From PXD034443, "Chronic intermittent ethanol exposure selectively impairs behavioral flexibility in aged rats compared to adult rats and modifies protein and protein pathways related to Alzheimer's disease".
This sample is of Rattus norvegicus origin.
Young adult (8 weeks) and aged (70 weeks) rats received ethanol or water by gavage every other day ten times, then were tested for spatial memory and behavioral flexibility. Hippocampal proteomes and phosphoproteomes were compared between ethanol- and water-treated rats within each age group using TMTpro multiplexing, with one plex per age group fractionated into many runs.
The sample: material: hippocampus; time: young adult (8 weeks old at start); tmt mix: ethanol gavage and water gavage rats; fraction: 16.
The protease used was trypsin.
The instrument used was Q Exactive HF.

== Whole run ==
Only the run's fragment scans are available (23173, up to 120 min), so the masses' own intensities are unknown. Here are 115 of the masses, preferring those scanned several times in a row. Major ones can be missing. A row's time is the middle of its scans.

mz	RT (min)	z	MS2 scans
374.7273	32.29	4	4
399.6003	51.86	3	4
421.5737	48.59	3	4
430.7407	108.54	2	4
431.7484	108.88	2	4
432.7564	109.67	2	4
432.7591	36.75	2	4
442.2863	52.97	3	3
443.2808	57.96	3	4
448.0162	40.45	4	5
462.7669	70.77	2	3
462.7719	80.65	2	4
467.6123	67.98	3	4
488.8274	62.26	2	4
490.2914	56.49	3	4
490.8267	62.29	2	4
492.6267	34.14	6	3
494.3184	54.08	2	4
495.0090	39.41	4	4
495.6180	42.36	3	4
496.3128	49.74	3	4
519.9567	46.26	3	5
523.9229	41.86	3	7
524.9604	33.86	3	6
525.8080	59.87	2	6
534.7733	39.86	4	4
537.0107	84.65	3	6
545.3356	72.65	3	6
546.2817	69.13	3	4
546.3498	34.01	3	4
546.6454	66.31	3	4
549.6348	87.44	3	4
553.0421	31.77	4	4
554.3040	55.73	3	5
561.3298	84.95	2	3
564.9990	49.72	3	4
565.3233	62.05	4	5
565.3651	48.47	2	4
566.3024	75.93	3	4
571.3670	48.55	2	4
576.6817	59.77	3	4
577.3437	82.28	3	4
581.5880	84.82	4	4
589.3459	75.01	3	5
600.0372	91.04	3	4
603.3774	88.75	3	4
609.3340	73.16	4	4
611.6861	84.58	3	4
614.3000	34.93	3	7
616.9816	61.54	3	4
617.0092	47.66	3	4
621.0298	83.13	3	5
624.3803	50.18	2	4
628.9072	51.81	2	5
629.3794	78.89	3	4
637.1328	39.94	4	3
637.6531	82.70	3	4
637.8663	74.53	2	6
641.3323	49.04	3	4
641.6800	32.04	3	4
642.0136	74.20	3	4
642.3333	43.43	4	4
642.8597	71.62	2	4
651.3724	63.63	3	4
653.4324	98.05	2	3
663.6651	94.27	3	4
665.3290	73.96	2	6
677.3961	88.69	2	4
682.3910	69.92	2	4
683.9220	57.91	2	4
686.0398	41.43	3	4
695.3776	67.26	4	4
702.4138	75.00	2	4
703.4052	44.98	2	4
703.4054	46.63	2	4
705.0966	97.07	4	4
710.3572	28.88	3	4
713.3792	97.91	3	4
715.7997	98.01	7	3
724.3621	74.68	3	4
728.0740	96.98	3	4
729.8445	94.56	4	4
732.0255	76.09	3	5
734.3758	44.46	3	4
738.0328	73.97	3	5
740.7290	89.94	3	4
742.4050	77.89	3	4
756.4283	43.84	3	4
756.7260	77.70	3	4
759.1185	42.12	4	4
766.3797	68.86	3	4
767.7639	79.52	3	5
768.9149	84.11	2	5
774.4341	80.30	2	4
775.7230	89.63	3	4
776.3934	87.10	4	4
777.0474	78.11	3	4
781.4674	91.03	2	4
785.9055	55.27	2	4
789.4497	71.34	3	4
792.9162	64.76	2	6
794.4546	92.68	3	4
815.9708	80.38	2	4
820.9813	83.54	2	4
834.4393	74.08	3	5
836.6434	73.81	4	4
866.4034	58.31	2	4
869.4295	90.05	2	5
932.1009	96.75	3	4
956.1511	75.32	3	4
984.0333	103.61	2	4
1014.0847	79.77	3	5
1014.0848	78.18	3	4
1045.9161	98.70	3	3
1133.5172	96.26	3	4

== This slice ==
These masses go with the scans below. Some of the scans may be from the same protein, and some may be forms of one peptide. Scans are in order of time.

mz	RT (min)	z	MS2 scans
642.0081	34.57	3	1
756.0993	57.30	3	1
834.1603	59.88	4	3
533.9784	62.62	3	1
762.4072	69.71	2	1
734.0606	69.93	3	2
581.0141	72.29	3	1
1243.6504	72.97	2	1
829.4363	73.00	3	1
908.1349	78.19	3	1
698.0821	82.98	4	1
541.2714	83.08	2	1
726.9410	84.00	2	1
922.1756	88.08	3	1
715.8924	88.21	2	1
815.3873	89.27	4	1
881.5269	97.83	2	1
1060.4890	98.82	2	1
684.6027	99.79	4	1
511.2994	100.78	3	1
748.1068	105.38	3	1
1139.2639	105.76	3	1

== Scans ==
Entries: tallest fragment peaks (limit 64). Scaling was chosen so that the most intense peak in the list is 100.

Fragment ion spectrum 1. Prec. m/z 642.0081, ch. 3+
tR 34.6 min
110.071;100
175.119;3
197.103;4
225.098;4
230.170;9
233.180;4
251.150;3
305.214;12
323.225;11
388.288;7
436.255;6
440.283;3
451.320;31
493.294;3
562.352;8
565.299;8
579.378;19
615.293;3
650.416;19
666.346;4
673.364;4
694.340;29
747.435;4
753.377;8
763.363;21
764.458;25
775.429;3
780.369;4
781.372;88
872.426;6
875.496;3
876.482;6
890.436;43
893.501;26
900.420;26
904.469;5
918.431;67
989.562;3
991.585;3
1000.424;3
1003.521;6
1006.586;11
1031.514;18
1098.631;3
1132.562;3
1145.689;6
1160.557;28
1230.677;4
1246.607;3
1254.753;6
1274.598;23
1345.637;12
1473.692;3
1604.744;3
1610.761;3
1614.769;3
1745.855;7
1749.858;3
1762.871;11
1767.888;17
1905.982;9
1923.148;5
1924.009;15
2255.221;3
Matched peaks:
  451.320 y1 +K(+304.21)
  579.378 y2 +Q
  650.416 y3 +A
  764.458 y4 +N
  893.501 y5 +E
  1006.586 y6 +L
  1230.677 y8 +SH
  436.255 b1 +(+304.21)-M
  565.299 b2 +E
  694.340 b3 +E
  781.372 b4 +S
  918.431 b5 +H
  1031.514 b6 +L
  1160.557 b7 +E
  1274.598 b8 +N
  1345.637 b9 +A
  1473.692 b10 +Q
  562.352 y2-NH3
  747.435 y4-NH3
  875.496 y5-H2O
  876.482 y5-NH3
  989.562 y6-NH3
  763.363 b4-H2O
  900.420 b5-H2O
  666.346 a3
  753.377 a4
  890.436 a5
  1003.521 a6
  1132.562 a7
  1246.607 a8
  1924.009 precursor
  197.103 SH-CO internal
  225.098 SH internal
  251.150 HL internal
  110.071 imm H
  305.214 cleaved tag
Proposed sequence: (+304.21)-MEESHLENAQK(+304.21)
Estimated confidence: very strong
Close rivals: none close
From: Formin 1 (Fmn1, D4A4Y9)

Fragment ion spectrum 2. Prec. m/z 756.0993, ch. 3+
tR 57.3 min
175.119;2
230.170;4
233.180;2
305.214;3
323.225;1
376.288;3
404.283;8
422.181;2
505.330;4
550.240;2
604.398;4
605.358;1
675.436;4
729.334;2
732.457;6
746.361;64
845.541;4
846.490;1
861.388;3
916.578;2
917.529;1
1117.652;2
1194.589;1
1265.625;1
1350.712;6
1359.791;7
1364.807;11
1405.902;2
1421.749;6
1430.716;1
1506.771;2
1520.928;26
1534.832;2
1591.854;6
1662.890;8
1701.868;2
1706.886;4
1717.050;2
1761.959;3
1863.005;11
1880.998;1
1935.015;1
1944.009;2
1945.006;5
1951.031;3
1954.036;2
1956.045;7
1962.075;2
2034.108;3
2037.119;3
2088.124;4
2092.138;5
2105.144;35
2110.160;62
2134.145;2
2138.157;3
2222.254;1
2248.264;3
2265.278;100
Matched peaks:
  175.119 y1 +R
  422.181 y3 +C(+57.02)S
  550.240 y4 +Q
  746.361 y6 +PV
  861.388 y7 +D
  1350.712 y9 +GK(+304.21)
  1421.749 y10 +A
  1534.832 y11 +L
  1591.854 y12 +G
  1662.890 y13 +A
  1761.959 y14 +V
  1863.005 y15 +T
  404.283 b1 +(+304.21)-V
  505.330 b2 +T
  604.398 b3 +V
  675.436 b4 +A
  732.457 b5 +G
  845.541 b6 +L
  916.578 b7 +A
  1405.902 b9 +GK(+304.21)
  1520.928 b10 +D
  1717.050 b12 +PV
  729.334 y6-NH3
  376.288 a1
  605.358 GK(+304.21)D internal
  305.214 cleaved tag
Proposed sequence: (+304.21)-VTVAGLAGK(+304.21)DPVQC(+57.02)SR
Estimated confidence: very strong
Close rivals: none close
From: Parkinson disease protein 7 homolog (Park7, O88767)

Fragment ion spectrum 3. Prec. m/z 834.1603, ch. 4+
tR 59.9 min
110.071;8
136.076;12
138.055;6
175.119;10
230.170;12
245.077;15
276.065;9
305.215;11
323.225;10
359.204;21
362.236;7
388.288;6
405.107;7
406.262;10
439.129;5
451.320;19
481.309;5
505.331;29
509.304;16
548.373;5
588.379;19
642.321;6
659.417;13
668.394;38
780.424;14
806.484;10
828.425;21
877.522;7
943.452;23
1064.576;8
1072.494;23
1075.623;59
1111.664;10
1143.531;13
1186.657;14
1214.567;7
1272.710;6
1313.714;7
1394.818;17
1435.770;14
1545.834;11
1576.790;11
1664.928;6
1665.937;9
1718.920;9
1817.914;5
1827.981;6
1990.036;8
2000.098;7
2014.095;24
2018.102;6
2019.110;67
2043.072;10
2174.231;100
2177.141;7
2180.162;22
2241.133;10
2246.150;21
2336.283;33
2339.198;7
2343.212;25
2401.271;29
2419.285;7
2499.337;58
Matched peaks:
  451.320 y1 +K(+304.21)
  588.379 y2 +H
  659.417 y3 +A
  806.484 y4 +F
  877.522 y5 +A
  1075.623 y7 +PT
  1545.834 y11
  406.262 b1 +(+304.21)-T
  505.331 b2 +V
  668.394 b3 +Y
  828.425 b4 +C(+57.02)
  943.452 b5 +D
  1072.494 b6 +E
  1143.531 b7 +A
  1214.567 b8 +A
  1186.657 y8-NH3
  405.107 C(+57.02)DE internal
  439.129 YC(+57.02)D internal
  110.071 imm H
  136.076 imm Y
  305.215 cleaved tag
Proposed sequence: (+304.21)-TVYC(+57.02)DEAADESSGVDVQQPTAFAHK(+304.21)
Estimated confidence: very strong
Close rivals: none close
From: Autophagy related 2B (Atg2b, F1MAF8)

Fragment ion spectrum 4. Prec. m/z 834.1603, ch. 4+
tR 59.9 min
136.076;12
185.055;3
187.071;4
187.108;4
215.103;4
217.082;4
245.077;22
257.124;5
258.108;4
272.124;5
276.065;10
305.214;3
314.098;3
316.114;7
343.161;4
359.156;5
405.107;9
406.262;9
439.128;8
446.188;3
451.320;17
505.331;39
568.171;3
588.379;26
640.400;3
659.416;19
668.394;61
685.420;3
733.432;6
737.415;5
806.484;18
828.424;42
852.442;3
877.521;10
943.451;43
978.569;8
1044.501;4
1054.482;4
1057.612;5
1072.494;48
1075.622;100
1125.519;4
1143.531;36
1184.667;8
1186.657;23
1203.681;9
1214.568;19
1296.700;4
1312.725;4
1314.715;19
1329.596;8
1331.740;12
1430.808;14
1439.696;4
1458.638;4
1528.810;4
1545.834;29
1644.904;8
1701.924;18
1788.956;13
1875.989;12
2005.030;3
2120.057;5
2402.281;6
Same precursor as scan 3 and at about the same time. Shared peaks include that scan's b8, y1, y2, y3, y4, y5, y7 and y11.
Matched peaks:
  451.320 y1 +K(+304.21)
  588.379 y2 +H
  659.416 y3 +A
  806.484 y4 +F
  877.521 y5 +A
  978.569 y6 +T
  1075.622 y7 +P
  1203.681 y8 +Q
  1331.740 y9 +Q
  1430.808 y10 +V
  1545.834 y11 +D
  1644.904 y12 +V
  1701.924 y13 +G
  1788.956 y14 +S
  1875.989 y15 +S
  2005.030 y16 +E
  2120.057 y17 +D
  406.262 b1 +(+304.21)-T
  505.331 b2 +V
  668.394 b3 +Y
  828.424 b4 +C(+57.02)
  943.451 b5 +D
  1072.494 b6 +E
  1143.531 b7 +A
  1214.568 b8 +A
  1329.596 b9 +D
  1458.638 b10 +E
  1057.612 y7-H2O
  1186.657 y8-NH3
  1314.715 y9-NH3
  1528.810 y11-NH3
  1054.482 b6-H2O
  1125.519 b7-H2O
  640.400 a3
  1044.501 a6
  187.071 AD internal
  187.108 VD-CO internal
  215.103 VD internal
  217.082 ES internal
  245.077 DE internal
  257.124 QQ internal
  258.108 AAD internal
  272.124 EAA internal
  276.065 C(+57.02)D internal
  316.114 DEA internal
  343.161 DVQ internal
  359.156 SGVD internal
  405.107 C(+57.02)DE internal
  439.128 YC(+57.02)D internal
  568.171 YC(+57.02)DE internal
  136.076 imm Y
  305.214 cleaved tag
Proposed sequence: (+304.21)-TVYC(+57.02)DEAADESSGVDVQQPTAFAHK(+304.21)
Estimated confidence: very strong
Close rivals: none close
From: Autophagy related 2B (Atg2b, F1MAF8)

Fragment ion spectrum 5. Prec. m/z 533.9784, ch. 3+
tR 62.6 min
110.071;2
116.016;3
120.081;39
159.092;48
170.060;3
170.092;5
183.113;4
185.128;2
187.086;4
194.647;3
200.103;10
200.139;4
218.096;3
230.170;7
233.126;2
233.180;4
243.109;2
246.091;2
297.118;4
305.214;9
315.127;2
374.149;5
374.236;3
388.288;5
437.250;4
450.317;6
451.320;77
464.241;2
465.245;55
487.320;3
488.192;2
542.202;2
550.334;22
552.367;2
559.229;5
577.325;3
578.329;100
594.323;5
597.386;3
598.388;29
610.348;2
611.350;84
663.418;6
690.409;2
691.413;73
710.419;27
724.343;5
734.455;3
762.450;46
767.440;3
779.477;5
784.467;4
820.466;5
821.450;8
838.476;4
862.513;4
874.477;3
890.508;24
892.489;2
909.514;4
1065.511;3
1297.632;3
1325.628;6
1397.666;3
Matched peaks:
  451.320 y1 +K(+304.21)
  611.350 y2 +C(+57.02)
  710.419 y3 +V
  838.476 y4 +Q
  909.514 y5 +A
  465.245 b1 +(+304.21)-C(+57.02)
  578.329 b2 +I
  691.413 b3 +L
  762.450 b4 +A
  890.508 b5 +Q
  594.323 y2-NH3
  820.466 y4-H2O
  821.450 y4-NH3
  892.489 y5-NH3
  437.250 a1
  550.334 a2
  663.418 a3
  734.455 a4
  862.513 a5
  185.128 LA internal
  200.103 AQ internal
  305.214 cleaved tag
Proposed sequence: (+304.21)-C(+57.02)ILAQVC(+57.02)K(+304.21)
Estimated confidence: very strong
Close rivals: none close
From: F-box/LRR-repeat protein 16 (Fbxl16, Q5MJ12)

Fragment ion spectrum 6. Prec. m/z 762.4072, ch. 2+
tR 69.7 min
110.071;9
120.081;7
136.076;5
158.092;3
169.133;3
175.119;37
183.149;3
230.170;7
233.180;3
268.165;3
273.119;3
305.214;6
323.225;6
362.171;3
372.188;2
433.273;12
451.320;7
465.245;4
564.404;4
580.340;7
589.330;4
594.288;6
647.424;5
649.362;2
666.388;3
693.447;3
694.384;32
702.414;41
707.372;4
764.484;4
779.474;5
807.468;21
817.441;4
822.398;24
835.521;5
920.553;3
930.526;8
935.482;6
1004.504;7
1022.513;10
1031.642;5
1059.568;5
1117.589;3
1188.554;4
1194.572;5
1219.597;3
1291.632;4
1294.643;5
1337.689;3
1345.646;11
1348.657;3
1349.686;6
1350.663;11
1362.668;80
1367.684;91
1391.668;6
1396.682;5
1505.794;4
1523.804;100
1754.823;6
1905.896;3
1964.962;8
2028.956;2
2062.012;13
Matched peaks:
  175.119 y1 +R
  589.330 y5
  702.414 y6 +I
  817.441 y7 +D
  930.526 y8 +L
  1059.568 y9 +E
  465.245 b1 +(+304.21)-C(+57.02)
  594.288 b2 +E
  707.372 b3 +L
  822.398 b4 +D
  935.482 b5 +I
  1022.513 b6 +S
  1349.686 b9 +IVD
  158.092 y1-NH3
  273.119 y2-NH3
  372.188 y3-NH3
  1004.504 b6-H2O
  1117.589 b7-H2O
  1523.804 precursor
  305.214 cleaved tag
Proposed sequence: (+304.21)-C(+57.02)ELDISIVDR
Estimated confidence: very strong
Close rivals: none close
From: Autophagy related 2B (Atg2b, F1MAF8)

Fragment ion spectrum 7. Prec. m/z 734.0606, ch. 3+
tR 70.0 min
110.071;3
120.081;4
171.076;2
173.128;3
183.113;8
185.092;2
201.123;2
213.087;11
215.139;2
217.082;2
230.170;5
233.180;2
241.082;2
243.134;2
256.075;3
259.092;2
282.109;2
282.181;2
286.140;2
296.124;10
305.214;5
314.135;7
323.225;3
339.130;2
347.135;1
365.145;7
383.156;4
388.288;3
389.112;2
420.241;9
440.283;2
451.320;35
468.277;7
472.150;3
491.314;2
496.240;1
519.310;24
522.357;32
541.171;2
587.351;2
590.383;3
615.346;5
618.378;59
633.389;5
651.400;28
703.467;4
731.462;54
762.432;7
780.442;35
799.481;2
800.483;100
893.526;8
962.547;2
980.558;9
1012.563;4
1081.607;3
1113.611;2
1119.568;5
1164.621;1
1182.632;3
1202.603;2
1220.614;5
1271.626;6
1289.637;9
Matched peaks:
  451.320 y1 +K(+304.21)
  522.357 y2 +A
  651.400 y3 +E
  780.442 y4 +E
  893.526 y5 +L
  980.558 y6 +S
  1081.607 y7 +T
  420.241 b1 +(+304.21)-D
  519.310 b2 +V
  618.378 b3 +V
  731.462 b4 +I
  1119.568 b7 +C(+57.02)P(+15.99)D
  1220.614 b8 +T
  633.389 y3-H2O
  762.432 y4-H2O
  962.547 y6-H2O
  1202.603 b8-H2O
  1289.637 b9-H2O
  491.314 a2
  590.383 a3
  703.467 a4
  173.128 SL-CO internal
  183.113 SL-H2O internal
  201.123 SL internal
  215.139 LE-CO internal
  217.082 DT internal
  241.082 EE-H2O internal
  243.134 LE internal
  259.092 EE internal
  389.112 C(+57.02)P(+15.99)D internal
  305.214 cleaved tag
Proposed sequence: (+304.21)-DVVIC(+57.02)P(+15.99)DTSLEEAK(+304.21)
Estimated confidence: moderate
Close rivals: none close
From: Parkinson disease protein 7 homolog (Park7, O88767), if the peptide is right

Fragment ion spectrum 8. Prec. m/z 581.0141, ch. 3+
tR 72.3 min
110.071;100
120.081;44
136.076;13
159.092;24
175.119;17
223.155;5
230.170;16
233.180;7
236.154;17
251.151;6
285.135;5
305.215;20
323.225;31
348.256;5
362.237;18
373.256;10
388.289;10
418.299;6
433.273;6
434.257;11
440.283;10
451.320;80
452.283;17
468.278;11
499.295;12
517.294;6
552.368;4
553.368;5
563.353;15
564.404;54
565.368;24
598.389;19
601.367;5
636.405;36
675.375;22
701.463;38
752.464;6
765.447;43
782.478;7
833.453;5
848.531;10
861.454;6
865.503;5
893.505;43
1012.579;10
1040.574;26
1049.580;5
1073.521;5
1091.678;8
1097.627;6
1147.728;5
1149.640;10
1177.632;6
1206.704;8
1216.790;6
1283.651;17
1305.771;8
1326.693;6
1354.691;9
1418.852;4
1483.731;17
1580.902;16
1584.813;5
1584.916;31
Matched peaks:
  451.320 y1 +K(+304.21)
  564.404 y2 +L
  701.463 y3 +H
  848.531 y4 +F
  452.283 b1 +(+304.21)-F
  565.368 b2 +L
  636.405 b3 +A
  765.447 b4 +E
  893.505 b5 +Q
  1040.574 b6 +F
  1177.632 b7 +H
  1012.579 a6
  1149.640 a7
  223.155 HL-CO internal
  251.151 HL internal
  285.135 FH internal
  110.071 imm H
  120.081 imm F
  305.215 cleaved tag
Proposed sequence: (+304.21)-FLAEQFHLK(+304.21)
Estimated confidence: very strong
Close rivals: none close
From: TBC1 domain family member 1 (Tbc1d1, A0A8I5ZMX5)

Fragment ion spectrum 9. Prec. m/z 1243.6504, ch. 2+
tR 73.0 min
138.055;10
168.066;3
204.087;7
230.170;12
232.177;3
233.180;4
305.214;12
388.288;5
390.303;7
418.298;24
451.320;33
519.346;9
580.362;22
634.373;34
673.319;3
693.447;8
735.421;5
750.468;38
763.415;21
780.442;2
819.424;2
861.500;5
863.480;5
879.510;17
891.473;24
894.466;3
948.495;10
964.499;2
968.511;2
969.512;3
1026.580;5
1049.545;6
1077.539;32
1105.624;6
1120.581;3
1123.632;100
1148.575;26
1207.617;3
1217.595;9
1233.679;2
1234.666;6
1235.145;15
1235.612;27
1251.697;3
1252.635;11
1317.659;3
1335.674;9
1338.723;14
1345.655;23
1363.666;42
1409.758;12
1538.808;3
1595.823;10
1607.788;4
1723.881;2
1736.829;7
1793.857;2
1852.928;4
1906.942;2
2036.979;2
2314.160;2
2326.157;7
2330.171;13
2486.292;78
Matched peaks:
  451.320 y1 +K(+304.21)
  580.362 y2 +E
  693.447 y3 +L
  750.468 y4 +G
  879.510 y5 +E
  1026.580 y6 +F
  1123.632 y7 +P
  1251.697 y8 +Q
  1338.723 y9 +S
  1409.758 y10 +A
  1538.808 y11 +E
  1595.823 y12 +G
  1723.881 y13 +Q
  1852.928 y14 +E
  418.298 b1 +(+304.21)-L
  519.346 b2 +T
  634.373 b3 +D
  763.415 b4 +E
  891.473 b5 +Q
  948.495 b6 +G
  1077.539 b7 +E
  1148.575 b8 +A
  1235.612 b9 +S
  1363.666 b10 +Q
  1607.788 b12 +PF
  1736.829 b13 +E
  1793.857 b14 +G
  1906.942 b15 +L
  861.500 y5-H2O
  1105.624 y7-H2O
  1233.679 y8-H2O
  1217.595 b9-H2O
  1345.655 b10-H2O
  390.303 a1
  735.421 a4
  863.480 a5
  1049.545 a7
  1120.581 a8
  1207.617 a9
  1335.674 a10
  1235.145 precursor-NH3^2+
  2486.292 precursor
  673.319 PFEGLE internal
  305.214 cleaved tag
Proposed sequence: (+304.21)-LTDEQGEASQPFEGLEK(+304.21)
Estimated confidence: very strong
Close rivals: none close
From: Autophagy related 2B (Atg2b, F1MAF8)

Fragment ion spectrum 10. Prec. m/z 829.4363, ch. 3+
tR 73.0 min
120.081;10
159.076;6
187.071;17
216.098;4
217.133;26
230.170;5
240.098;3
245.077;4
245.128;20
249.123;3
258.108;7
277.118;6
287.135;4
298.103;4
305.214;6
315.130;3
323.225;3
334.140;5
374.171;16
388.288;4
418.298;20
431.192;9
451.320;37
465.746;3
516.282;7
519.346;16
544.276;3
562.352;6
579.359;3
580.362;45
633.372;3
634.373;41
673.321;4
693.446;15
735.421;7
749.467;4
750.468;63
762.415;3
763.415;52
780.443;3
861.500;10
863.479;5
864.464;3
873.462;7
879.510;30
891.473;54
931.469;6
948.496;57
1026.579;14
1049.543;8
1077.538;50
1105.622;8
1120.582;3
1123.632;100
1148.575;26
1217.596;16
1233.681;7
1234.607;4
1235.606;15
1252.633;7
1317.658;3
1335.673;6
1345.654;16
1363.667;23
The same neutral mass as scan 9, at another charge and at about the same time. The peaks in common include scan 9's b10, y1, y2, y3, y4, y5, y6 and y7.
Matched peaks:
  451.320 y1 +K(+304.21)
  580.362 y2 +E
  693.446 y3 +L
  750.468 y4 +G
  879.510 y5 +E
  1026.579 y6 +F
  1123.632 y7 +P
  418.298 b1 +(+304.21)-L
  519.346 b2 +T
  634.373 b3 +D
  763.415 b4 +E
  891.473 b5 +Q
  948.496 b6 +G
  1077.538 b7 +E
  1148.575 b8 +A
  1235.606 b9 +S
  1363.667 b10 +Q
  562.352 y2-H2O
  861.500 y5-H2O
  1105.622 y7-H2O
  1233.681 y8-H2O
  873.462 b5-H2O
  931.469 b6-NH3
  1217.596 b9-H2O
  1345.654 b10-H2O
  735.421 a4
  863.479 a5
  1049.543 a7
  1120.582 a8
  1335.673 a10
  159.076 AS internal
  187.071 GE internal
  216.098 SQ internal
  217.133 PF-CO internal
  240.098 EQ-H2O internal
  245.077 DE internal
  245.128 PF internal
  249.123 FE-CO internal
  258.108 EQ internal
  277.118 FE internal
  287.135 ASQ internal
  315.130 EQG internal
  334.140 FEG internal
  374.171 PFE internal
  431.192 PFEG internal
  544.276 PFEGL internal
  673.321 PFEGLE internal
  120.081 imm F
  305.214 cleaved tag
Proposed sequence: (+304.21)-LTDEQGEASQPFEGLEK(+304.21)
Estimated confidence: very strong
Close rivals: none close
From: Autophagy related 2B (Atg2b, F1MAF8)

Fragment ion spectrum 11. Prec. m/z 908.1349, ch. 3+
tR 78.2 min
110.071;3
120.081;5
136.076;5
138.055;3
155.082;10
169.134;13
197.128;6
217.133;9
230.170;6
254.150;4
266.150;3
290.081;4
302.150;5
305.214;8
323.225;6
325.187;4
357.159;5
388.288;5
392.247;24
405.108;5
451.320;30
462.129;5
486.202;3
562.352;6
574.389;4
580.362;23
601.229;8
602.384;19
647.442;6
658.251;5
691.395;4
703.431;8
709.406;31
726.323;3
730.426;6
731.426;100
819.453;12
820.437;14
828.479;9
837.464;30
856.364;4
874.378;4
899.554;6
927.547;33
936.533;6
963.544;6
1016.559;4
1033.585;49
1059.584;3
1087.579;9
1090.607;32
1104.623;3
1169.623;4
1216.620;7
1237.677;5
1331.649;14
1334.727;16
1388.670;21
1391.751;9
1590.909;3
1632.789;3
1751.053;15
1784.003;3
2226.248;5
Matched peaks:
  451.320 y1 +K(+304.21)
  580.362 y2 +E
  709.406 y3 +E
  837.464 y4 +Q
  936.533 y5 +V
  1033.585 y6 +P
  1090.607 y7 +G
  1237.677 y8 +F
  1334.727 y9 +P
  1391.751 y10 +G
  392.247 b1 +(+304.21)-S
  602.384 b3 +PL
  731.426 b4 +E
  828.479 b5 +P
  927.547 b6 +V
  1087.579 b7 +C(+57.02)
  1216.620 b8 +E
  1331.649 b9 +D
  1388.670 b10 +G
  1632.789 b12 +PF
  562.352 y2-H2O
  691.395 y3-H2O
  819.453 y4-H2O
  820.437 y4-NH3
  1016.559 y6-NH3
  574.389 a3
  703.431 a4
  899.554 a6
  1059.584 a7
  155.082 GP internal
  169.134 PV-CO internal
  197.128 PV internal
  254.150 GPV internal
  290.081 C(+57.02)E internal
  302.150 GPF internal
  325.187 PVQ internal
  357.159 PVC(+57.02) internal
  405.108 C(+57.02)ED internal
  462.129 C(+57.02)EDG internal
  486.202 EPVC(+57.02) internal
  601.229 PVC(+57.02)ED internal
  658.251 PVC(+57.02)EDG internal
  120.081 imm F
  305.214 cleaved tag
Proposed sequence: (+304.21)-SPLEPVC(+57.02)EDGPFGPVQEEK(+304.21)
Estimated confidence: very strong
Close rivals: none close
From: TBC1 domain family member 1 (Tbc1d1, A0A8I5ZMX5)

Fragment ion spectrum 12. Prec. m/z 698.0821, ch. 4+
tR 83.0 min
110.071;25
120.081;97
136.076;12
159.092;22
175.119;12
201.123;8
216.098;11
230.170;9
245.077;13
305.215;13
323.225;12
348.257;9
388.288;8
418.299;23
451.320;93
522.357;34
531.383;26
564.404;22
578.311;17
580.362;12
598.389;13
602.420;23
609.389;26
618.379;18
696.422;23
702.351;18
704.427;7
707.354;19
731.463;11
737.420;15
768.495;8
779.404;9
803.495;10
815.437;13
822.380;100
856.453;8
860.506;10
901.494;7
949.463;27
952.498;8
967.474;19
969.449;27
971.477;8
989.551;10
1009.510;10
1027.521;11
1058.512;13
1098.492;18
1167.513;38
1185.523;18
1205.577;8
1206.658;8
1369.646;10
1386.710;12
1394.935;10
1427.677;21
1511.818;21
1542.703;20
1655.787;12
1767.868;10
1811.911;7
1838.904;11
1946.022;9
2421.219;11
Matched peaks:
  451.320 y1 +K(+304.21)
  522.357 y2 +A
  609.389 y3 +S
  696.422 y4 +S
  856.453 y5 +C(+57.02)
  971.477 y6 +D
  1058.512 y7 +S
  1205.577 y8 +F
  578.311 b3 +(+304.21)-SGE
  707.354 b4 +E
  822.380 b5 +D
  969.449 b6 +F
  1098.492 b7 +E
  1185.523 b8 +S
  1369.646 b10 +LA
  1167.513 b8-H2O
  201.123 SL internal
  216.098 SQ internal
  245.077 ED internal
  120.081 imm F
  305.215 cleaved tag
Proposed sequence: (+304.21)-SGEEDFESLASQFSDC(+57.02)SSAK(+304.21)
Estimated confidence: very strong
Close rivals: none close
From: Peptidyl-prolyl cis-trans isomerase (Pin1, B0BNL2)

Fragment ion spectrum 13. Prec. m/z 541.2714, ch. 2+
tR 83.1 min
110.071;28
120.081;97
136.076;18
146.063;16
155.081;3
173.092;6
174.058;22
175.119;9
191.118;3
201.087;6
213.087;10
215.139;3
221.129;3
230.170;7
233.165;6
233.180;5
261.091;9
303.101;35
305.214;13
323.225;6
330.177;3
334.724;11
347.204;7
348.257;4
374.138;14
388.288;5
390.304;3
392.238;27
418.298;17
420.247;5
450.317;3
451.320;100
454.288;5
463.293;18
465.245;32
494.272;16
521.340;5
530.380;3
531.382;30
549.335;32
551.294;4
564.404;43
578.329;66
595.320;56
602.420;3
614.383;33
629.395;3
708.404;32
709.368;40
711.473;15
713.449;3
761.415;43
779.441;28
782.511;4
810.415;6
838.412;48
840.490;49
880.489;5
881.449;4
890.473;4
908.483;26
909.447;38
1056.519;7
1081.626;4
Matched peaks:
  175.119 y1 +R
  347.204 y3 +TA
  494.272 y4 +F
  595.320 y5 +T
  708.404 y6 +I
  779.441 y7 +A
  908.483 y8 +E
  174.058 b1 +(+42.01)-M
  303.101 b2 +E
  374.138 b3 +A
  330.177 y3-NH3
  890.473 y8-H2O
  146.063 a1
  120.081 imm F
Proposed sequence: (+42.01)-MEAITFTAR
Estimated confidence: very strong
Close rivals: none close
From: TBC1 domain family member 1 (Tbc1d1, A0A8I5ZMX5)

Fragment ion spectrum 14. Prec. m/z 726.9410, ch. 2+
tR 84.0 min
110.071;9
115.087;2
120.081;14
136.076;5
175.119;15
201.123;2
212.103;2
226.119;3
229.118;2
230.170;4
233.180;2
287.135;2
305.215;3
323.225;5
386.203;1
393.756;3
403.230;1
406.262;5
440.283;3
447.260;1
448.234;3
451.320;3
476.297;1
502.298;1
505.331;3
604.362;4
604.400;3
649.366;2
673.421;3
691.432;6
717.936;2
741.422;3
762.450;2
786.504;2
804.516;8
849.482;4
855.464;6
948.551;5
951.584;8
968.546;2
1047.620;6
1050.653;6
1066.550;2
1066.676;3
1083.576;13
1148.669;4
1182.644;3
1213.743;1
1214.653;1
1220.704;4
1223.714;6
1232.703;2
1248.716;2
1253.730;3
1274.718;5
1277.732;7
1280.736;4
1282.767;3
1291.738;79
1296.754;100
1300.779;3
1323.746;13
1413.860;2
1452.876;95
Matched peaks:
  175.119 y1 +R
  403.230 y3 +VE
  502.298 y4 +V
  649.366 y5 +F
  762.450 y6 +L
  849.482 y7 +S
  948.551 y8 +V
  1047.620 y9 +V
  406.262 b1 +(+304.21)-T
  505.331 b2 +V
  604.400 b3 +V
  691.432 b4 +S
  804.516 b5 +L
  951.584 b6 +F
  1050.653 b7 +V
  287.135 y2-NH3
  386.203 y3-NH3
  673.421 b4-H2O
  786.504 b5-H2O
  717.936 precursor-H2O^2+
  1452.876 precursor
  120.081 imm F
  305.215 cleaved tag
Proposed sequence: (+304.21)-TVVSLFVVER
Estimated confidence: very strong
Close rivals: none close
From: Solute carrier family 2, facilitated glucose transporter member 1 (Slc2a1, P11167)

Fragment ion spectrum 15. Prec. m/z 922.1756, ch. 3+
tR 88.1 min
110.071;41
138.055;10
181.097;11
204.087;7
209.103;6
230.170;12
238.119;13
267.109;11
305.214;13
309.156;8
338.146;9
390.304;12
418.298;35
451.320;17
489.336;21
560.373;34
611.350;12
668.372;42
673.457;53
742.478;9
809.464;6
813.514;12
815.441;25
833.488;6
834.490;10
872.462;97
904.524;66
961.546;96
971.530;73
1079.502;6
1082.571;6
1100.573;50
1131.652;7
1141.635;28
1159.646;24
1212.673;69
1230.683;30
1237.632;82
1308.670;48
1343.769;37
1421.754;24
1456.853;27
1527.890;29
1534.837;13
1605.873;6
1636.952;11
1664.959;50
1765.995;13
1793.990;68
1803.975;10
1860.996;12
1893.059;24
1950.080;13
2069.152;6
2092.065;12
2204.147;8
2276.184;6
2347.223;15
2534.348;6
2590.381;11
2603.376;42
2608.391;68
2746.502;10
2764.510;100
Matched peaks:
  451.320 y1 +K(+304.21)
  611.350 y2 +C(+57.02)
  668.372 y3 +G
  815.441 y4 +F
  872.462 y5 +G
  971.530 y6 +V
  1100.573 y7 +E
  1237.632 y8 +H
  1308.670 y9 +A
  1421.754 y10 +L
  1534.837 y11 +L
  1605.873 y12 +A
  1803.975 y14 +PT
  1860.996 y15 +G
  2092.065 y17 +C(+57.02)A
  2276.184 y19 +AI
  2347.223 y20 +A
  418.298 b1 +(+304.21)-I
  489.336 b2 +A
  560.373 b3 +A
  673.457 b4 +I
  833.488 b5 +C(+57.02)
  904.524 b6 +A
  961.546 b7 +G
  1159.646 b9 +PT
  1230.683 b10 +A
  1343.769 b11 +L
  1456.853 b12 +L
  1527.890 b13 +A
  1664.959 b14 +H
  1793.990 b15 +E
  1893.059 b16 +V
  1950.080 b17 +G
  1082.571 y7-H2O
  1141.635 b9-H2O
  1212.673 b10-H2O
  390.304 a1
  1131.652 a9
  1636.952 a14
  1765.995 a15
  2764.510 precursor
  209.103 AH internal
  267.109 HE internal
  338.146 AHE internal
  110.071 imm H
  305.214 cleaved tag
Proposed sequence: (+304.21)-IAAIC(+57.02)AGPTALLAHEVGFGC(+57.02)K(+304.21)
Estimated confidence: very strong
Close rivals: none close
From: Parkinson disease protein 7 homolog (Park7, O88767)

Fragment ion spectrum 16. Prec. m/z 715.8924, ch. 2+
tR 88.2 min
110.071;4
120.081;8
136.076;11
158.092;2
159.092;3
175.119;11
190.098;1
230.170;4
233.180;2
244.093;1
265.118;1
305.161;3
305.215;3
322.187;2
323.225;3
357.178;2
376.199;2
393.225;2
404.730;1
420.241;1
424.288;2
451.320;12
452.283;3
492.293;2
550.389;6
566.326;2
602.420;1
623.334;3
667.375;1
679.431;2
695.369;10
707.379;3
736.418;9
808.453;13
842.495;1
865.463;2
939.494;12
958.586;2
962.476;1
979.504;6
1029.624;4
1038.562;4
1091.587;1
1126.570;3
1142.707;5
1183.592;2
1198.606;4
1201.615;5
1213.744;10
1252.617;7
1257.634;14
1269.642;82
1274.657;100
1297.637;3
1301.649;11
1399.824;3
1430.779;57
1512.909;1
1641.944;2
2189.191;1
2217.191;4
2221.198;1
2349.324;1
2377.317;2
Matched peaks:
  175.119 y1 +R
  322.187 y2 +F
  393.225 y3 +A
  492.293 y4 +V
  623.334 y5 +M
  736.418 y6 +L
  865.463 y7 +E
  979.504 y8 +N
  452.283 b1 +(+304.21)-F
  566.326 b2 +N
  695.369 b3 +E
  808.453 b4 +L
  939.494 b5 +M
  1038.562 b6 +V
  158.092 y1-NH3
  305.161 y2-NH3
  376.199 y3-NH3
  962.476 y8-NH3
  1091.587 b7-H2O
  424.288 a1
  667.375 a3
  707.379 precursor-NH3^2+
  1430.779 precursor
  357.178 NEL internal
  120.081 imm F
  305.215 cleaved tag
Proposed sequence: (+304.21)-FNELMVAFR
Estimated confidence: very strong
Close rivals: none close
From: NADPH-dependent 3-demethoxyubiquinone 3-hydroxylase, mitochondrial (Coq7, Q63619)

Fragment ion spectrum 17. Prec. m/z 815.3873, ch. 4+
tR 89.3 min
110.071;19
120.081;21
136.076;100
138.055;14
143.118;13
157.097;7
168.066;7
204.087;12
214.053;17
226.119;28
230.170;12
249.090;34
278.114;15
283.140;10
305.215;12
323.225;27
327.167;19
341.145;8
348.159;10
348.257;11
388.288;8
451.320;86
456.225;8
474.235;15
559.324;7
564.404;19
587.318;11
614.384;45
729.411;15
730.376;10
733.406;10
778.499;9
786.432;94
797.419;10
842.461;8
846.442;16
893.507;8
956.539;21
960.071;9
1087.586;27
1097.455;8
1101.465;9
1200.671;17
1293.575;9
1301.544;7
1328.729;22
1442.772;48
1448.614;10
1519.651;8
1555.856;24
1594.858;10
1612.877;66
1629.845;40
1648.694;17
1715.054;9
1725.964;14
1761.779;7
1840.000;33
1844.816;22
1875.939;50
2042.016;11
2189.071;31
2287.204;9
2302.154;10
Matched peaks:
  451.320 y1 +K(+304.21)
  614.384 y2 +Y
  729.411 y3 +D
  786.432 y4 +G
  956.539 y6 +GI
  249.090 b2 +TM(+15.99)
  348.159 b3 +V
  1448.614 b13
  1519.651 b14 +A
  1648.694 b15 +E
  1761.779 b16 +L
  1844.816 b17-H2O
  110.071 imm H
  120.081 imm F
  136.076 imm Y
  305.215 cleaved tag
Proposed sequence: TM(+15.99)VGFGPEDDHFVAELTYNYGIGDYK(+304.21)
Estimated confidence: strong
Close rivals: none close
From: Glyoxalase domain-containing protein 4 (Glod4, Q5I0D1)

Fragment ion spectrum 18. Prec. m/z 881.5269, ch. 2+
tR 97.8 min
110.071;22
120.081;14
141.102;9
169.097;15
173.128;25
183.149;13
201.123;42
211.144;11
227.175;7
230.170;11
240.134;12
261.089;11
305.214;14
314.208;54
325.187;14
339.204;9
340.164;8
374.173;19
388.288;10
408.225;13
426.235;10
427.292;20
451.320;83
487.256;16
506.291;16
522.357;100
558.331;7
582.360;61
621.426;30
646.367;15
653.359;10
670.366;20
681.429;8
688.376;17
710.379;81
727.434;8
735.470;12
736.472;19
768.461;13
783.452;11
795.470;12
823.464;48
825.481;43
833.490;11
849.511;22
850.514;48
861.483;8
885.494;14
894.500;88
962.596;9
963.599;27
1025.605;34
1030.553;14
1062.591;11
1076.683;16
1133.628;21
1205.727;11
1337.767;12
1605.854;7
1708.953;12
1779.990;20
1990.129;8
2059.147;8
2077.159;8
Matched peaks:
  451.320 y1 +K(+304.21)
  522.357 y2 +A
  621.426 y3 +V
  735.470 y4 +N
  849.511 y5 +N
  962.596 y6 +I
  201.123 b2 +TV
  314.208 b3 +L
  427.292 b4 +I
  558.331 b5 +M
  173.128 a2
  374.173 IME internal
  487.256 LIME internal
  305.214 cleaved tag
Proposed sequence: TVLIMELINNVAK(+304.21)
Estimated confidence: very strong
Close rivals: none close
From: ATP synthase F(1) complex catalytic subunit beta, mitochondrial (Atp5f1b, P10719)

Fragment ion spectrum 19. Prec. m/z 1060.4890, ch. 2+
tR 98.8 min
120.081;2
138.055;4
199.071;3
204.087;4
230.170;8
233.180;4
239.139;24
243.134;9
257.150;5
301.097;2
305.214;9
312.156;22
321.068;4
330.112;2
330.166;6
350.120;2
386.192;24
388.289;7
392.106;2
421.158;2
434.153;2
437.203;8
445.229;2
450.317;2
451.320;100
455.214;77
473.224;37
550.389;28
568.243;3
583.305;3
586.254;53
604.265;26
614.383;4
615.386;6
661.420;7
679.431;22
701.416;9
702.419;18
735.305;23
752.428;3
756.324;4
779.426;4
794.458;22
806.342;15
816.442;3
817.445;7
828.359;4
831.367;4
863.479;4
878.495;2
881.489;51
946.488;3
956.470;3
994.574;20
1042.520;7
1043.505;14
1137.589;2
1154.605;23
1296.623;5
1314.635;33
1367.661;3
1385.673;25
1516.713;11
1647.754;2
Matched peaks:
  451.320 y1 +K(+304.21)
  550.389 y2 +V
  679.431 y3 +E
  794.458 y4 +D
  881.489 y5 +S
  994.574 y6 +L
  1154.605 y7 +C(+57.02)
  1314.635 y8 +C(+57.02)
  1385.673 y9 +A
  1516.713 y10 +M
  1647.754 y11 +M
  257.150 b2 +(+42.01)-TL
  386.192 b3 +E
  473.224 b4 +S
  604.265 b5 +M
  735.305 b6 +M
  806.342 b7 +A
  661.420 y3-H2O
  863.479 y5-H2O
  1137.589 y7-NH3
  1296.623 y8-H2O
  1367.661 y9-H2O
  239.139 b2-H2O
  455.214 b4-H2O
  586.254 b5-H2O
  445.229 a4
  243.134 LE internal
  312.156 LES-H2O internal
  321.068 C(+57.02)C(+57.02) internal
  330.166 LES internal
  350.120 SMM internal
  392.106 AC(+57.02)C(+57.02) internal
  421.158 SMMA internal
  434.153 C(+57.02)C(+57.02)L internal
  305.214 cleaved tag
Proposed sequence: (+42.01)-TLESMMAC(+57.02)C(+57.02)LSDEVK(+304.21)
Estimated confidence: very strong
Close rivals: none close
From: Guanine nucleotide-binding protein subunit alpha (Gna11, A6K871)

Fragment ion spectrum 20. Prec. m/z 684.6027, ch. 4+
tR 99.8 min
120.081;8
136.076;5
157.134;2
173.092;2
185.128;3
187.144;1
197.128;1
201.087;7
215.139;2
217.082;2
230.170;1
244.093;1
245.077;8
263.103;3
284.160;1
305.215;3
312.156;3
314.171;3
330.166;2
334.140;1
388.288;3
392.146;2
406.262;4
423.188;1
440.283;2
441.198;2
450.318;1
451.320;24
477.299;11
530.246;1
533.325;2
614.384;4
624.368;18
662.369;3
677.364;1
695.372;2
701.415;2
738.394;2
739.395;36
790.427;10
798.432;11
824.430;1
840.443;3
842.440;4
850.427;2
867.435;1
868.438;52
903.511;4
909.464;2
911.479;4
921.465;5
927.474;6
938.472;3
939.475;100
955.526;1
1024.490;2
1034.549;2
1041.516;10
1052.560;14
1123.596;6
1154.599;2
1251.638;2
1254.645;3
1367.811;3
Matched peaks:
  451.320 y1 +K(+304.21)
  614.384 y2 +Y
  701.415 y3 +S
  798.432 y4 +D(-18.01)
  927.474 y5 +E
  1041.516 y6 +N
  1154.599 y7 +L
  406.262 b1 +(+304.21)-T
  477.299 b2 +A
  624.368 b3 +F
  739.395 b4 +D
  868.438 b5 +E
  939.475 b6 +A
  1052.560 b7 +I
  1123.596 b8 +A
  909.464 y5-H2O
  1024.490 y6-NH3
  850.427 b5-H2O
  921.465 b6-H2O
  1034.549 b7-H2O
  840.443 a5
  911.479 a6
  157.134 AI-CO internal
  173.092 EA-CO internal
  185.128 AI internal
  187.144 TL-CO internal
  197.128 TL-H2O internal
  201.087 EA internal
  215.139 TL internal
  217.082 DT internal
  244.093 NE internal
  245.077 DE internal
  263.103 FD internal
  312.156 LDT-H2O internal
  314.171 EAI internal
  330.166 LDT internal
  334.140 AFD internal
  392.146 FDE internal
  120.081 imm F
  136.076 imm Y
  305.215 cleaved tag
Proposed sequence: (+304.21)-TAFDEAIAELDTLNED(-18.01)SYK(+304.21)
Estimated confidence: moderate
Close rivals: (+304.21)-TAFDEAIAELDTLNE(-18.01)DSYK(+304.21) - very weak; (+304.21)-TAFDEAIAELDTLNEDS(-18.01)YK(+304.21) - very weak
From: 14-3-3 protein theta (Ywhaq, P68255)

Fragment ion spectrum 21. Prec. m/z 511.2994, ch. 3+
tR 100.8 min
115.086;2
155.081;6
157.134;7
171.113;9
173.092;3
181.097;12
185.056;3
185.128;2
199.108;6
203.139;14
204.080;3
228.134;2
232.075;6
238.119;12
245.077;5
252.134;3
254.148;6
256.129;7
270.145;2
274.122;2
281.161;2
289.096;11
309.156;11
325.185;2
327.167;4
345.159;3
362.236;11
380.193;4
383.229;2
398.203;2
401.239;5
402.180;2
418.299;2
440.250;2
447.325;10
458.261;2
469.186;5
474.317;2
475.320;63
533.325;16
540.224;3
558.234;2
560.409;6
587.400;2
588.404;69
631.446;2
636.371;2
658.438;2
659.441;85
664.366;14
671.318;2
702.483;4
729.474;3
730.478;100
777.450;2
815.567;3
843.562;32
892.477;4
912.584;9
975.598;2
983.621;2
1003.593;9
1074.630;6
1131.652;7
Matched peaks:
  203.139 y2 +AL
  401.239 y4 +PT
  458.261 y5 +G
  362.236 b1 +(+304.21)-G
  475.320 b2 +L
  588.404 b3 +I
  659.441 b4 +A
  730.478 b5 +A
  843.562 b6 +I
  1003.593 b7 +C(+57.02)
  1074.630 b8 +A
  1131.652 b9 +G
  185.128 y2-H2O
  383.229 y4-H2O
  440.250 y5-H2O
  671.318 y7-H2O
  447.325 a2
  560.409 a3
  631.446 a4
  702.483 a5
  815.567 a6
  975.598 a7
  155.081 GP internal
  171.113 PT-CO internal
  173.092 TA internal
  181.097 PT-H2O internal
  199.108 PT internal
  204.080 C(+57.02)A-CO internal
  232.075 C(+57.02)A internal
  238.119 GPT-H2O internal
  252.134 PTA-H2O internal
  256.129 GPT internal
  270.145 PTA internal
  274.122 IC(+57.02) internal
  289.096 C(+57.02)AG internal
  327.167 AGPT internal
  345.159 AIC(+57.02) internal
  402.180 IC(+57.02)AG internal
Proposed sequence: (+304.21)-GLIAAIC(+57.02)AGPTAL
Estimated confidence: very strong
Close rivals: none close
From: Parkinson disease protein 7 homolog (Park7, O88767)

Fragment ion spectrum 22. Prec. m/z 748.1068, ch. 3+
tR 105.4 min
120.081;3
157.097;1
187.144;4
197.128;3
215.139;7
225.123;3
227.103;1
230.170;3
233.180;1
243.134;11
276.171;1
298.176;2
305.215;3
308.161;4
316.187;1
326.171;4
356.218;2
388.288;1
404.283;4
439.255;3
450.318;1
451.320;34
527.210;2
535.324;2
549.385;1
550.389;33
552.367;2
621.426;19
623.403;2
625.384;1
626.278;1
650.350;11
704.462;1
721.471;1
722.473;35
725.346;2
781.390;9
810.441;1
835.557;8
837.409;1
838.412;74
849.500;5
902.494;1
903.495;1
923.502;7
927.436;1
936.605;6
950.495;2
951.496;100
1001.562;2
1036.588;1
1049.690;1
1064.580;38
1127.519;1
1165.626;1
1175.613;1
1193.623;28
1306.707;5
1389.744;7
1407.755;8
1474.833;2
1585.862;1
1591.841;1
Matched peaks:
  451.320 y1 +K(+304.21)
  550.389 y2 +V
  621.426 y3 +A
  722.473 y4 +T
  835.557 y5 +I
  936.605 y6 +T
  1049.690 y7 +L
  404.283 b1 +(+304.21)-V
  535.324 b2 +M
  650.350 b3 +D
  781.390 b4 +M
  838.412 b5 +G
  951.496 b6 +L
  1064.580 b7 +L
  1193.623 b8 +E
  1306.707 b9 +L
  1407.755 b10 +T
  704.462 y4-H2O
  1175.613 b8-H2O
  1389.744 b10-H2O
  923.502 a6
  1036.588 a7
  1165.626 a8
  187.144 LT-CO internal
  197.128 LT-H2O internal
  215.139 LT internal
  225.123 LE-H2O internal
  243.134 LE internal
  298.176 TIT-H2O internal
  316.187 TIT internal
  356.218 LLE internal
  305.215 cleaved tag
Proposed sequence: (+304.21)-VMDMGLLELTITAVK(+304.21)
Estimated confidence: very strong
Close rivals: none close
From: Autophagy related 2B (Atg2b, F1MAF8)

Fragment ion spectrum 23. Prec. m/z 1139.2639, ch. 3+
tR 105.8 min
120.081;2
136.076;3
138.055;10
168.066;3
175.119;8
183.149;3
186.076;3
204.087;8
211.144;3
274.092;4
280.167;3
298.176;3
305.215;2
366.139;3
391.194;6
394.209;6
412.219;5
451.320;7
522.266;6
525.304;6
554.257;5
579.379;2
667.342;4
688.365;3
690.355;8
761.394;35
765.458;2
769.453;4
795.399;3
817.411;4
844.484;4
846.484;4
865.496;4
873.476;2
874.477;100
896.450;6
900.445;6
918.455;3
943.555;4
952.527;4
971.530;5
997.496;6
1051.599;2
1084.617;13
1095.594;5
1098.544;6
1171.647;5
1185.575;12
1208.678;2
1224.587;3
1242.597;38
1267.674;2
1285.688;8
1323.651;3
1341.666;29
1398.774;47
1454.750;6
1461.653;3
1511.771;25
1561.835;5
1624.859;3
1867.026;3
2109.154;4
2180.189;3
Matched peaks:
  175.119 y1 +R
  391.194 y3 +TD
  554.257 y4 +Y
  667.342 y5 +L
  795.399 y6 +Q
  896.450 y7 +T
  997.496 y8 +T
  1098.544 y9 +T
  1185.575 y10 +S
  1242.597 y11 +G
  1341.666 y12 +V
  1454.750 y13 +I
  1511.771 y14 +G
  1624.859 y15 +L
  522.266 b2 +(+304.21)-GC(+57.02)
  690.355 b4 +PA
  761.394 b5 +A
  874.477 b6 +L
  971.530 b7 +P
  1084.617 b8 +L
  1171.647 b9 +S
  1285.688 b10 +N
  1398.774 b11 +L
  1561.835 b12 +Y
  1224.587 y11-H2O
  1323.651 y12-H2O
  1267.674 b10-H2O
  846.484 a6
  183.149 LP-CO internal
  211.144 LP internal
  280.167 PLS-H2O internal
  298.176 PLS internal
  412.219 PLSN internal
  525.304 PLSNL internal
  688.365 PLSNLY internal
  136.076 imm Y
  305.215 cleaved tag
Proposed sequence: (+304.21)-GC(+57.02)PAALPLSNLYETLGIVGSTTTQLYTDR
Estimated confidence: very strong
Close rivals: none close
From: Transforming growth factor-beta-induced protein ig-h3 (Tgfbi, D4A8G5)

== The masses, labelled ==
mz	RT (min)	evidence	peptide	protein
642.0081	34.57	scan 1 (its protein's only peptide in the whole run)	(+304.21)-MEESHLENAQK(+304.21)	Fmn1 (rests on one peptide)
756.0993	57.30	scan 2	(+304.21)-VTVAGLAGK(+304.21)DPVQC(+57.02)SR	Park7
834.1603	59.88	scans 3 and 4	(+304.21)-TVYC(+57.02)DEAADESSGVDVQQPTAFAHK(+304.21)	Atg2b
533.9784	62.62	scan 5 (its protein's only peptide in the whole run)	(+304.21)-C(+57.02)ILAQVC(+57.02)K(+304.21)	Fbxl16 (rests on one peptide)
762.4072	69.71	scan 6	(+304.21)-C(+57.02)ELDISIVDR	Atg2b
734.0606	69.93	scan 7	(+304.21)-DVVIC(+57.02)P(+15.99)DTSLEEAK(+304.21) (uncertain)	Park7, if the peptide is right
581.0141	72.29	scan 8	(+304.21)-FLAEQFHLK(+304.21)	Tbc1d1
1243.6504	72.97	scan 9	(+304.21)-LTDEQGEASQPFEGLEK(+304.21)	Atg2b
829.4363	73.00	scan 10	(+304.21)-LTDEQGEASQPFEGLEK(+304.21)	Atg2b
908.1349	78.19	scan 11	(+304.21)-SPLEPVC(+57.02)EDGPFGPVQEEK(+304.21)	Tbc1d1
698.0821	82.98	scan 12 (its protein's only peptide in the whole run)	(+304.21)-SGEEDFESLASQFSDC(+57.02)SSAK(+304.21)	Pin1 (rests on one peptide)
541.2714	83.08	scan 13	(+42.01)-MEAITFTAR	Tbc1d1
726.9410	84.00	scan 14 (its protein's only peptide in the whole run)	(+304.21)-TVVSLFVVER	Slc2a1 (rests on one peptide)
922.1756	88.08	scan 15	(+304.21)-IAAIC(+57.02)AGPTALLAHEVGFGC(+57.02)K(+304.21)	Park7
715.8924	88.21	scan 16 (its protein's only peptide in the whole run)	(+304.21)-FNELMVAFR	Coq7 (rests on one peptide)
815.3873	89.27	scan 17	TM(+15.99)VGFGPEDDHFVAELTYNYGIGDYK(+304.21)	Glod4
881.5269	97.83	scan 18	TVLIMELINNVAK(+304.21)	Atp5f1b
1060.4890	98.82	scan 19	(+42.01)-TLESMMAC(+57.02)C(+57.02)LSDEVK(+304.21)	Gna11
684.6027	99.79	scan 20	(+304.21)-TAFDEAIAELDTLNED(-18.01)SYK(+304.21) (site uncertain)	Ywhaq
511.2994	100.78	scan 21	(+304.21)-GLIAAIC(+57.02)AGPTAL	Park7
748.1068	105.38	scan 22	(+304.21)-VMDMGLLELTITAVK(+304.21)	Atg2b
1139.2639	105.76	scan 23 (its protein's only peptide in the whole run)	(+304.21)-GC(+57.02)PAALPLSNLYETLGIVGSTTTQLYTDR	Tgfbi (rests on one peptide)

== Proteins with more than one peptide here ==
- Scans 2, 15 and 21: 3 peptides of Parkinson disease protein 7 homolog (Park7, O88767). These scans cover residues 33-48 and 100-122 of its 189 residues. Scan 7 may belong here too.
- Scans 3, 4, 6, 9, 10 and 22: 4 peptides of Autophagy related 2B (Atg2b, F1MAF8). These scans cover residues 136-152, 195-219, 681-690 and 1308-1322 of its 2076 residues.
- Scans 8, 11 and 13: 3 peptides of TBC1 domain family member 1 (Tbc1d1, A0A8I5ZMX5). These scans cover residues 1-9, 784-802 and 901-909 of its 1257 residues.